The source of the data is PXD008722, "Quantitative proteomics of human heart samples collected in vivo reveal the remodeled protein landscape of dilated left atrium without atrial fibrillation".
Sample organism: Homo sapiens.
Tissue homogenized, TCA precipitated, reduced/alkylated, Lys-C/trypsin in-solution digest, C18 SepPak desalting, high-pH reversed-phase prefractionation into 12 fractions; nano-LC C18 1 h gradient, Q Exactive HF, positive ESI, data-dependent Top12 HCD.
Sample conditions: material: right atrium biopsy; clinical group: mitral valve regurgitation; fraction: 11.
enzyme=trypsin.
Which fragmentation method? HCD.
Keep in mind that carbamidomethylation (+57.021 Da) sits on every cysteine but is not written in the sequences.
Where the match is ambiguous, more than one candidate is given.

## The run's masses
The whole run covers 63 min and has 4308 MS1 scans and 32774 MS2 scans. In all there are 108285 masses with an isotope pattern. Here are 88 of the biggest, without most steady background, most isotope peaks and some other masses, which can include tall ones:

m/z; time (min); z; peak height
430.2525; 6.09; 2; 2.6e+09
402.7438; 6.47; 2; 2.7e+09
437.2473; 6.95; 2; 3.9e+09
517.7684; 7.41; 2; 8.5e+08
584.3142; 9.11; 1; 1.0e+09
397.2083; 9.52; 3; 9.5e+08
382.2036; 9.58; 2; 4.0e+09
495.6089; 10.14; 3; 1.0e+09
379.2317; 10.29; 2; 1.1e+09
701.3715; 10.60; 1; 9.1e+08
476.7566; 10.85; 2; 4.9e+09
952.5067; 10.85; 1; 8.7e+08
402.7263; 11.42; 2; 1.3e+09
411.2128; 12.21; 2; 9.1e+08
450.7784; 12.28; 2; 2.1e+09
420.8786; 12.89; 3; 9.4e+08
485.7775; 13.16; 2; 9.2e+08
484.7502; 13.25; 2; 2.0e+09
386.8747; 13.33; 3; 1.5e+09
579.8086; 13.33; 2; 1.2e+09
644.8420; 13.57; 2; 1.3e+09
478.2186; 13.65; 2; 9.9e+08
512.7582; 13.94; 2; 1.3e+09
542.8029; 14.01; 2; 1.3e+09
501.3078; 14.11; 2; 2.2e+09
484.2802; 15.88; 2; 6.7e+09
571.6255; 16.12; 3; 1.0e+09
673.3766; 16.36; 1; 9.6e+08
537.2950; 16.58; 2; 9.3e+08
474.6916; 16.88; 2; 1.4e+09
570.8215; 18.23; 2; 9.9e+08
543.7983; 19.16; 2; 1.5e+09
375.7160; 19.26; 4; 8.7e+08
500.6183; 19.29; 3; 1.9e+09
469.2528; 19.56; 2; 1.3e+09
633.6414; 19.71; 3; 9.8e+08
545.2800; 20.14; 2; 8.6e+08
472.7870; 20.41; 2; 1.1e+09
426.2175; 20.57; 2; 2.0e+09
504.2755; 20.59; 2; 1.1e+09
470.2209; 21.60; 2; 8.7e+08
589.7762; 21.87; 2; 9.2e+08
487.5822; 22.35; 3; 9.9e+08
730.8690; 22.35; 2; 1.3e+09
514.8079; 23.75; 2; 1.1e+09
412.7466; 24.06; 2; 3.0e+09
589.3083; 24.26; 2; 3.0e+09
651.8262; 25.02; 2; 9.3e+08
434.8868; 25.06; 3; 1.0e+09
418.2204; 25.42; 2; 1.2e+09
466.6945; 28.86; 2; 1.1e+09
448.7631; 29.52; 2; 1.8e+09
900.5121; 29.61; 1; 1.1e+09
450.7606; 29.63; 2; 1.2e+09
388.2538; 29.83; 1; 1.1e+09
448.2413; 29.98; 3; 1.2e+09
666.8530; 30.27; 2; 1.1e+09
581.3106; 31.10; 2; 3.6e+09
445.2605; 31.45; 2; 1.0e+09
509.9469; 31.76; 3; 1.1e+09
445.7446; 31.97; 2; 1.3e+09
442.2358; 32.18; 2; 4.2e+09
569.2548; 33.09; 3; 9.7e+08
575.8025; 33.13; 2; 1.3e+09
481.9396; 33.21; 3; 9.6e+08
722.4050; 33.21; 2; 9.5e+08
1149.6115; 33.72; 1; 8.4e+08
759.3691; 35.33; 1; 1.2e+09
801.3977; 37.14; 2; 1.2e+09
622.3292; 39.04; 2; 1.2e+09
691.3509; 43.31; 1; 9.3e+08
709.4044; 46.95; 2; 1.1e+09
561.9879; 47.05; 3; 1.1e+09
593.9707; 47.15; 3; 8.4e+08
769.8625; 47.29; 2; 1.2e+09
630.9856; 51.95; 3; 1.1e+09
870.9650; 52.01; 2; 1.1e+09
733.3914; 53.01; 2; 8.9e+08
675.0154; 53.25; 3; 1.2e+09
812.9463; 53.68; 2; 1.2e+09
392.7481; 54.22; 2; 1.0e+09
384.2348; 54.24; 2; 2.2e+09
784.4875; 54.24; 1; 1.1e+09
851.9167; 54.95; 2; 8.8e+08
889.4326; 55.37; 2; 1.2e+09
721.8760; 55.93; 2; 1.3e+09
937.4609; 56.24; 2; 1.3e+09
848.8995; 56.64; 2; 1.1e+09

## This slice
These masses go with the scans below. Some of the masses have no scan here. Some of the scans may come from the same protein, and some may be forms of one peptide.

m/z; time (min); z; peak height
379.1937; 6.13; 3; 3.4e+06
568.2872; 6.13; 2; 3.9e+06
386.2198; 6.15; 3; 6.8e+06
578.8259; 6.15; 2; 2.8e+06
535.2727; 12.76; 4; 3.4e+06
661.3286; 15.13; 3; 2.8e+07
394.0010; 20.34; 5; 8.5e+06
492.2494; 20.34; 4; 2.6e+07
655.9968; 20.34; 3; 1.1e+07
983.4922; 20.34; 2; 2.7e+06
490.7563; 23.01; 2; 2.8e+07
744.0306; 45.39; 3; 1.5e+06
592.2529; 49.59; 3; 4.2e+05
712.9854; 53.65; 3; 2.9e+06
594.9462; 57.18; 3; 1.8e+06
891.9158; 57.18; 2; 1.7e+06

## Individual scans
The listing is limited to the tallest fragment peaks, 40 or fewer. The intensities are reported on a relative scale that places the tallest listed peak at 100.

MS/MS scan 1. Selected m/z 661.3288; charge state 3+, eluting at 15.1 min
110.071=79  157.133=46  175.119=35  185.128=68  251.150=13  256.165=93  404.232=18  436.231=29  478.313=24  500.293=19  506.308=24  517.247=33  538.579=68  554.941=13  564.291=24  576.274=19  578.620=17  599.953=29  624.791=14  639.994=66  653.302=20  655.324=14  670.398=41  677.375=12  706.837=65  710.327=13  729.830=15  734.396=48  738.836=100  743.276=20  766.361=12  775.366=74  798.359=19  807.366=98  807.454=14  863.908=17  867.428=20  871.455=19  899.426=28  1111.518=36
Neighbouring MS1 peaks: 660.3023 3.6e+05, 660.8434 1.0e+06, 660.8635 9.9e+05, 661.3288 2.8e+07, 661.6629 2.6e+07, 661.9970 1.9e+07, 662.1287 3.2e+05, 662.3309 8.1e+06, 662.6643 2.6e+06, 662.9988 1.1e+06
Identified fragments:
mz,ion
175.119,y1 +R
564.291,y5
677.375,y6 +I
734.396,y7 +G
871.455,y8 +H
436.231,y8^2
710.327,y13^2
738.836,y14^2 +G
807.366,y15^2 +H
863.908,y16^2 +L
576.274,y16^3
899.426,y17^2 +A
599.953,y17^3
185.128,b2 +AL
256.165,b3 +A
506.308,b5 +LH
1111.518,b11
624.791,b12^2 +H
653.302,b13^2 +G
500.293,y5-CH4SO
670.398,y7-CH4SO
807.454,y8-CH4SO
404.232,y8-CH4SO^2
706.837,y14-CH4SO^2
729.830,y14-H2O^2
775.366,y15-CH4SO^2
798.359,y15-H2O^2
867.428,y17-CH4SO^2
157.133,a2
478.313,a5
639.994,precursor-CH4SO^3
655.324,precursor-H2O^3
251.150,int. LH
110.071,imm(H)
Top hit: ALALHGTCTGEHGIGM(+15.99)GKR
Estimated probability: 99%
Runners-up: none close
Protein: Probable D-lactate dehydrogenase, mitochondrial (LDHD, Q86WU2)

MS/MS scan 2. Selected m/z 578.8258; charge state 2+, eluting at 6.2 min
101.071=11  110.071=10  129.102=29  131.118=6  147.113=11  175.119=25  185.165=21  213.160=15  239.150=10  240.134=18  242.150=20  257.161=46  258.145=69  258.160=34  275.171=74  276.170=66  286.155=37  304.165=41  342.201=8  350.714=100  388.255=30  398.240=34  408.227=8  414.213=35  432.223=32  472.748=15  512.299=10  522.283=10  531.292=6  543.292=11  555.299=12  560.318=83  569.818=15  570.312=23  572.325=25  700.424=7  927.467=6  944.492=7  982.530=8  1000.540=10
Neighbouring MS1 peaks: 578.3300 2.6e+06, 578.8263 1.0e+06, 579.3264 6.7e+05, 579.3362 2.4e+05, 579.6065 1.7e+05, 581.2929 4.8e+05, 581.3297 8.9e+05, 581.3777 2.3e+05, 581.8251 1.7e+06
Identified fragments:
mz,ion
175.119,y1 +R
572.325,y5
700.424,y6 +K
350.714,y6^2
408.227,y7^2 +D
944.492,y8 +E
472.748,y8^2
522.283,y9^2 +V
213.160,b2 +LV
342.201,b3 +E
982.530,b9
555.299,y5-NH3
927.467,y8-NH3
185.165,a2
569.818,precursor-H2O^2
570.312,precursor-NH3^2
Top hit: LVEDKPGSRR
Estimated probability: 99%
Runners-up: none close
Protein: Serine/arginine-rich splicing factor 4 (SRSF4, Q08170)

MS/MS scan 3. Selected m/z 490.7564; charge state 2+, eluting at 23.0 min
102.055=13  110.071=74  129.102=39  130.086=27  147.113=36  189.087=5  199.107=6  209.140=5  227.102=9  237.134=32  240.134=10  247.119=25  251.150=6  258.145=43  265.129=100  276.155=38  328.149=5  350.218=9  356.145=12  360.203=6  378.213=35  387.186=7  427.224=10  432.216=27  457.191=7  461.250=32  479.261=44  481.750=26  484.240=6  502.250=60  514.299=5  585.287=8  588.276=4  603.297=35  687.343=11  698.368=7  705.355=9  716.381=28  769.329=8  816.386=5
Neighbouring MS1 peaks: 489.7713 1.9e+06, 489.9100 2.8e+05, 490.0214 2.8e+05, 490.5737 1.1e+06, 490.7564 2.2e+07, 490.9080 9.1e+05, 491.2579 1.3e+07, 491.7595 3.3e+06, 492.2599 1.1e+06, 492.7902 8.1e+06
Identified fragments:
mz,ion
147.113,y1 +K
276.155,y2 +E
705.355,b6
129.102,y1-H2O
130.086,y1-NH3
258.145,y2-H2O
387.186,y3-H2O
687.343,b6-H2O
816.386,b7-H2O
378.213,a3
481.750,precursor-H2O^2
102.055,imm(E)
Top hit: KYNGLEEK
Estimated probability: 40%
Runners-up: none close
Protein: AT-rich interactive domain-containing protein 4B (ARID4B, Q4LE39), if the peptide is right

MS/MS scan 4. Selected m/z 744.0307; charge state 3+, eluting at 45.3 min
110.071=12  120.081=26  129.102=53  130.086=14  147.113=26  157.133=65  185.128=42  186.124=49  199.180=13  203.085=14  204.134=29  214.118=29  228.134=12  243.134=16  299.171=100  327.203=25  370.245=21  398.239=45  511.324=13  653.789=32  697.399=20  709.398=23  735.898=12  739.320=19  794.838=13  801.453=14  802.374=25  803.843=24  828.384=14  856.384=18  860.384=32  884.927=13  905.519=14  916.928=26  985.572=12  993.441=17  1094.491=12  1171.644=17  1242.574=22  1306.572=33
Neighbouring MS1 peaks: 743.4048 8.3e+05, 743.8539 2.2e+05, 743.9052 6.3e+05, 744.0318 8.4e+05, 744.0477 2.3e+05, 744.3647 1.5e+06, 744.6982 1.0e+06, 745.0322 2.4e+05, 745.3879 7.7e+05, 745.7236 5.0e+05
Identified fragments:
mz,ion
147.113,y1 +K
204.134,y2 +G
856.384,y7
993.441,y8 +H
1094.491,y9 +T
1306.572,y11 +PD
653.789,y11^2
739.320,y13^2 +GN
803.843,y14^2 +E
860.384,y15^2 +L
916.928,y16^2 +L
185.128,b2 +AI
299.171,b3 +N
398.239,b4 +V
511.324,b5 +L
129.102,y1-H2O
130.086,y1-NH3
186.124,y2-H2O
1242.574,y11-CH4SO
794.838,y14-H2O^2
828.384,y15-CH4SO^2
884.927,y16-CH4SO^2
157.133,a2
370.245,a4
214.118,int. NV
228.134,int. IN
243.134,int. LE
327.203,int. INV
110.071,imm(H)
Top hit: AINVLLEGNPDTHSW(+3.99)EM(+15.99)VGK
Estimated probability: 85%
Runners-up: none close
Protein: Ubiquitin-associated protein 2-like (UBAP2L, Q14157)

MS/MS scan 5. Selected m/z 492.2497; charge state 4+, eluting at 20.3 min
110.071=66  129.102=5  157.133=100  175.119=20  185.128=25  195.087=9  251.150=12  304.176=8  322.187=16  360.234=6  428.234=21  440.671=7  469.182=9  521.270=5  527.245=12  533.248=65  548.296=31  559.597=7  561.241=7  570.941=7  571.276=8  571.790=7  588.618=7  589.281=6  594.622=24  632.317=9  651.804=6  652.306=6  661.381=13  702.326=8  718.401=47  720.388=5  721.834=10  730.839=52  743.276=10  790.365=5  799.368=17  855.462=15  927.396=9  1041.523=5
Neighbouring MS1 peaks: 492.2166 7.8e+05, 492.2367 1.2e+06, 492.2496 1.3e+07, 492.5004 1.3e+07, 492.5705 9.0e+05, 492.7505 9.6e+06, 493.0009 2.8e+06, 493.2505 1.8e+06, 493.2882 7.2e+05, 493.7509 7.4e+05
Compared with scan 1, this peptide measures about 15.99 Da lighter. Shared peaks include that scan's b2 and y1. Shifted by that mass, divided by the ion's charge: that scan's y5 to 548.296, y6 to 661.381, y7 to 718.401, y8 to 855.462, y8^2 to 428.234.
Identified fragments:
mz,ion
175.119,y1 +R
360.234,y3 +GK
548.296,y5 +GM
661.381,y6 +I
718.401,y7 +G
855.462,y8 +H
428.234,y8^2
1041.523,y10 +GE
521.270,y10^2
571.790,y11^2 +T
651.804,y12^2 +C
702.326,y13^2 +T
730.839,y14^2 +G
799.368,y15^2 +H
533.248,y15^3
570.941,y16^3 +L
594.622,y17^3 +A
632.317,y18^3 +L
185.128,b2 +AL
721.834,y14-H2O^2
790.365,y15-H2O^2
157.133,a2
195.087,int. HG
251.150,int. LH
322.187,int. ALH
110.071,imm(H)
571.276,y16^3 M+1
652.306,y12^2 M+1
Top hit: ALALHGTCTGEHGIGMGKR
Estimated probability: 99%
Runners-up: none close
Protein: Probable D-lactate dehydrogenase, mitochondrial (LDHD, Q86WU2)

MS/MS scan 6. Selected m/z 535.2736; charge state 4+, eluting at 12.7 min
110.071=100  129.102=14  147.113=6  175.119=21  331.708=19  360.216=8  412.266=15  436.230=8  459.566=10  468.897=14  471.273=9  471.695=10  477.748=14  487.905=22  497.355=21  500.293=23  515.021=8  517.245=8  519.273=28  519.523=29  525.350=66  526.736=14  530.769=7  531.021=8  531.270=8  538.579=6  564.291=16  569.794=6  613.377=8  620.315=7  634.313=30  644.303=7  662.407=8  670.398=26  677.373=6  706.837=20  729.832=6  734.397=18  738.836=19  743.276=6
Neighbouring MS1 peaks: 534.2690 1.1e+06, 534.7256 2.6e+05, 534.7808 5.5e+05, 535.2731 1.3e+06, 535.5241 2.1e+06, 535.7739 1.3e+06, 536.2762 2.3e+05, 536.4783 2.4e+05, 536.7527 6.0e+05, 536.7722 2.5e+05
Relative to scan 1, this peptide measures about 156.10 Da heavier. The peaks in common include scan 1's y1, y5, y6, y7, y8^2 and y14^2. Shifted by that mass: scan 1's b3 to 412.266 (b4 here), b5 to 662.407 (b6 here).
Identified fragments:
mz,ion
175.119,y1 +R
564.291,y5
677.373,y6 +I
734.397,y7 +G
436.230,y8^2 +H
738.836,y14^2
538.579,y15^3 +H
412.266,b4
525.350,b5 +L
662.407,b6 +H
331.708,b6^2
360.216,b7^2 +G
569.794,b11^2
634.313,b12^2 +E
468.897,b13^3 +H
487.905,b14^3 +G
500.293,y5-CH4SO
613.377,y6-CH4SO
670.398,y7-CH4SO
706.837,y14-CH4SO^2
729.832,y14-H2O^2
497.355,a5
519.273,precursor-CH4SO^4
530.769,precursor-H2O^4
531.021,precursor-NH3^4
110.071,imm(H)
519.523,precursor-CH4SO^4 M+1
531.270,precursor-NH3^4 M+1
Top hit: RALALHGTCTGEHGIGM(+15.99)GKR
Estimated probability: 99%
Runners-up: none close
Protein: Probable D-lactate dehydrogenase, mitochondrial (LDHD, Q86WU2)

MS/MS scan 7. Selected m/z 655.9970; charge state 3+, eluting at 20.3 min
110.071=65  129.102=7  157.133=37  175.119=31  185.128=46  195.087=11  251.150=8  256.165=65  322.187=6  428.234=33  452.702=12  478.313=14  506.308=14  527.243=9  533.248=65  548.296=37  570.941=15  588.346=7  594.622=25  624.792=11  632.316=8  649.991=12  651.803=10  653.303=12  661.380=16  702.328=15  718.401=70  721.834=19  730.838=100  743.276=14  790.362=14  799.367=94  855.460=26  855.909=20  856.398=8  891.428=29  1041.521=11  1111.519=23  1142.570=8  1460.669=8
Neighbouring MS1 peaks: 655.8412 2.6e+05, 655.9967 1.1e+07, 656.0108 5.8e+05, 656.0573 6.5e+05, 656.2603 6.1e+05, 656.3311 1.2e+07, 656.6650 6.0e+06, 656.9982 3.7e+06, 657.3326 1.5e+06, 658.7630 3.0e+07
The same neutral mass as scan 5, in a different charge state and at about the same time. The peaks in common include scan 5's y10, y12^2, y13^2, y14^2, y15^2, y16^3, y17^3 and y18^3.
Identified fragments:
mz,ion
175.119,y1 +R
548.296,y5
661.380,y6 +I
718.401,y7 +G
855.460,y8 +H
428.234,y8^2
1041.521,y10 +GE
1142.570,y11 +T
651.803,y12^2 +C
702.328,y13^2 +T
1460.669,y14 +G
730.838,y14^2
799.367,y15^2 +H
855.909,y16^2 +L
570.941,y16^3
891.428,y17^2 +A
594.622,y17^3
632.316,y18^3 +L
185.128,b2 +AL
256.165,b3 +A
506.308,b5 +LH
1111.519,b11
624.792,b12^2 +H
653.303,b13^2 +G
721.834,y14-H2O^2
790.362,y15-H2O^2
157.133,a2
478.313,a5
649.991,precursor-H2O^3
195.087,int. HG
251.150,int. LH
322.187,int. ALH
110.071,imm(H)
Top hit: ALALHGTCTGEHGIGMGKR
Estimated probability: 99%
Runners-up: none close
Protein: Probable D-lactate dehydrogenase, mitochondrial (LDHD, Q86WU2)

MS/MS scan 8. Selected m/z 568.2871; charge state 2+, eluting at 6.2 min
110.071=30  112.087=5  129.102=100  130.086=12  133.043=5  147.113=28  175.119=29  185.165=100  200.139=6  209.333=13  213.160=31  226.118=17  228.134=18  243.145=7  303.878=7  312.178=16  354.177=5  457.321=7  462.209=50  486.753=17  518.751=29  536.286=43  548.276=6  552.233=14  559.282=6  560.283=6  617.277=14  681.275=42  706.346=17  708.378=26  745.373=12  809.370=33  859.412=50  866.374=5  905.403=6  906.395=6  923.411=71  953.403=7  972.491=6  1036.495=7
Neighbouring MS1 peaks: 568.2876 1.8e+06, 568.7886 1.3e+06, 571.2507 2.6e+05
Identified fragments:
mz,ion
147.113,y1 +K
552.233,y4 +EM(+15.99)E
681.275,y5 +E
809.370,y6 +K
923.411,y7 +N
462.209,y7^2
1036.495,y8 +L
518.751,y8^2
213.160,b2 +VL
129.102,y1-H2O
130.086,y1-NH3
617.277,y5-CH4SO
745.373,y6-CH4SO
859.412,y7-CH4SO
905.403,y7-H2O
486.753,y8-CH4SO^2
185.165,a2
536.286,precursor-CH4SO^2
559.282,precursor-H2O^2
200.139,int. LN-CO
228.134,int. LN
243.145,int. NK
Top hit: VLNKEEM(+15.99)EK
Estimated probability: 99%
Runners-up: none close
Protein: Caspase-1 (CASP1, P29466)

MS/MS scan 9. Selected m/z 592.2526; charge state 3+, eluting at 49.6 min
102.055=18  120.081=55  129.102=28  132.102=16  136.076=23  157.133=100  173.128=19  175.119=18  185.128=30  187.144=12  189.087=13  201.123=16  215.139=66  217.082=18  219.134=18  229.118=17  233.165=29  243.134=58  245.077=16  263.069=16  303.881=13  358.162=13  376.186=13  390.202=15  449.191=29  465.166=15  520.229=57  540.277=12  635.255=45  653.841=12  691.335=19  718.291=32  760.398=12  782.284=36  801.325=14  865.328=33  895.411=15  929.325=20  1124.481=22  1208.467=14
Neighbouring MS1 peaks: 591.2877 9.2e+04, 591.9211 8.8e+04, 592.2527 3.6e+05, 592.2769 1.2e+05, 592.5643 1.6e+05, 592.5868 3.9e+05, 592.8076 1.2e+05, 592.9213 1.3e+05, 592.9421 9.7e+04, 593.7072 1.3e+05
Identified fragments:
mz,ion
175.119,y1 +R
449.191,y3 +CN
520.229,y4 +A
635.255,y5 +D
782.284,y6 +M(+15.99)
929.325,y7 +M(+15.99)
465.166,y7^2
243.134,b2 +IE
390.202,b3 +F
718.291,y6-CH4SO
865.328,y7-CH4SO
1208.467,y10-CH4SO
215.139,a2
201.123,int. LD-CO
217.082,int. DE-CO
229.118,int. LD
245.077,int. DE
263.069,int. M(+15.99)D
358.162,int. LDE
376.186,int. FLD
102.055,imm(E)
120.081,imm(F)
Top hit: IEFLDEVM(+15.99)M(+15.99)DACNR
Estimated probability: 99%
Runners-up: none close
Protein: Probable D-lactate dehydrogenase, mitochondrial (LDHD, Q86WU2)

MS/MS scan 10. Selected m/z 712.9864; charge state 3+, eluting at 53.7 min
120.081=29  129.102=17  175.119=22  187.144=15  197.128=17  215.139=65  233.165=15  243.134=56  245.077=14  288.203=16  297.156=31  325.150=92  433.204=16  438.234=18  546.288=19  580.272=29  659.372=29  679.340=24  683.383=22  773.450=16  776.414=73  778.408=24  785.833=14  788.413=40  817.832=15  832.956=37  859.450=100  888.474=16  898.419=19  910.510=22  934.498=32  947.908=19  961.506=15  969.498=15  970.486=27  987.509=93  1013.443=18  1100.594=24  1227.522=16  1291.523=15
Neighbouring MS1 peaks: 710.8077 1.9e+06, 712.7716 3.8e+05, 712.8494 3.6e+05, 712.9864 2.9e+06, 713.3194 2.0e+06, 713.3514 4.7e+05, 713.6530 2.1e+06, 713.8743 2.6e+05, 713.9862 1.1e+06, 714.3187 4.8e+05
Identified fragments:
mz,ion
898.419,y7
1013.443,y8 +D
1291.523,y10 +MM(+15.99)
817.832,y13^2 +DEV
947.908,y15^2 +FL
243.134,b2 +IE
129.102,y1-H2O
1227.522,y10-CH4SO
785.833,y13-CH4SO^2
215.139,a2
120.081,imm(F)
Top hit: IEFLDEVMM(+15.99)DACNRYSK
Estimated probability: 50%
Runners-up: IEFLDEVM(+15.99)MDACNRYSK - 40%
These differ only in where the modification sits.
Protein: Probable D-lactate dehydrogenase, mitochondrial (LDHD, Q86WU2)

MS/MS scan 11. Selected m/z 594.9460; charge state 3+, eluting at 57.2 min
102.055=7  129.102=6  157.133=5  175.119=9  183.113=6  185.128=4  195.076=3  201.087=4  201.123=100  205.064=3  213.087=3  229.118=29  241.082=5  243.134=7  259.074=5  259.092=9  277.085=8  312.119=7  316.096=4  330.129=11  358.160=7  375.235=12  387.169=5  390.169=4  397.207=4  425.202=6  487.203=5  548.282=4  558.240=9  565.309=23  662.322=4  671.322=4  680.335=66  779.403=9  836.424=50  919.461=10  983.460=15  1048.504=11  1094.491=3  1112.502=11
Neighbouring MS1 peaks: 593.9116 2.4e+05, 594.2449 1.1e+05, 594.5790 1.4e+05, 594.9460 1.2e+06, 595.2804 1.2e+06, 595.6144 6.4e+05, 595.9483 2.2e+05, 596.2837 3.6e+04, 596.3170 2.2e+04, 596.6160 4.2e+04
Identified fragments:
mz,ion
175.119,y1 +R
375.235,y3 +SL
565.309,y4 +W(+3.99)
680.335,y5 +D
779.403,y6 +V
836.424,y7 +G
983.460,y8 +M(+15.99)
1112.502,y9 +E
229.118,b2 +DL
358.160,b3 +E
487.203,b4 +E
558.240,b5 +A
671.322,b6 +L
548.282,y4-NH3
662.322,y5-H2O
919.461,y8-CH4SO
1048.504,y9-CH4SO
1094.491,y9-H2O
201.123,a2
157.133,int. AL-CO
185.128,int. AL
201.087,int. EA
205.064,int. M(+15.99)G
241.082,int. EE-H2O
243.134,int. LE
259.074,int. EM(+15.99)-H2O
259.092,int. EE
277.085,int. EM(+15.99)
312.119,int. EEA-H2O
330.129,int. EEA
390.169,int. LEM(+15.99)
102.055,imm(E)
Top hit: DLEEALEM(+15.99)GVDW(+3.99)SLR
Estimated probability: 90%
Runners-up: none close
Protein: RNA-splicing ligase RtcB homolog (RTCB, Q9Y3I0)

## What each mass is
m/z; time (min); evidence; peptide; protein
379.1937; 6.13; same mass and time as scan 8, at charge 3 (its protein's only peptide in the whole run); VLNKEEM(+15.99)EK; CASP1 (rests on one peptide)
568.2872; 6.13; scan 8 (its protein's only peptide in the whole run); VLNKEEM(+15.99)EK; CASP1 (rests on one peptide)
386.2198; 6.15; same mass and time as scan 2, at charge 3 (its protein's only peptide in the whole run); LVEDKPGSRR; SRSF4 (rests on one peptide)
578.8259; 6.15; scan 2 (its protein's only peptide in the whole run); LVEDKPGSRR; SRSF4 (rests on one peptide)
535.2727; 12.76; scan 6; RALALHGTCTGEHGIGM(+15.99)GKR; LDHD
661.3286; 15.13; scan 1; ALALHGTCTGEHGIGM(+15.99)GKR; LDHD
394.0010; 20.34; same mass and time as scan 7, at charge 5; ALALHGTCTGEHGIGMGKR; LDHD
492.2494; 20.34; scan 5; ALALHGTCTGEHGIGMGKR; LDHD
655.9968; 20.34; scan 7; ALALHGTCTGEHGIGMGKR; LDHD
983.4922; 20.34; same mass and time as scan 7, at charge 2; ALALHGTCTGEHGIGMGKR; LDHD
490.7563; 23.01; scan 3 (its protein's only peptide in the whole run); KYNGLEEK (only a guess); ARID4B, if the peptide is right (rests on one peptide)
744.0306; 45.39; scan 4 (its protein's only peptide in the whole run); AINVLLEGNPDTHSW(+3.99)EM(+15.99)VGK; UBAP2L (rests on one peptide)
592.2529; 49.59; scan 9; IEFLDEVM(+15.99)M(+15.99)DACNR; LDHD
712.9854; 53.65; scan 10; IEFLDEVMM(+15.99)DACNRYSK (site uncertain); LDHD
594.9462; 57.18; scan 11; DLEEALEM(+15.99)GVDW(+3.99)SLR; RTCB
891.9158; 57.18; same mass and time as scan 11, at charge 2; DLEEALEM(+15.99)GVDW(+3.99)SLR; RTCB

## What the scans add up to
- Scans 1, 5, 6, 7, 9 and 10: 4 peptides of Probable D-lactate dehydrogenase, mitochondrial (LDHD, Q86WU2). These scans cover residues 299-315 and 454-473 of its 507 residues.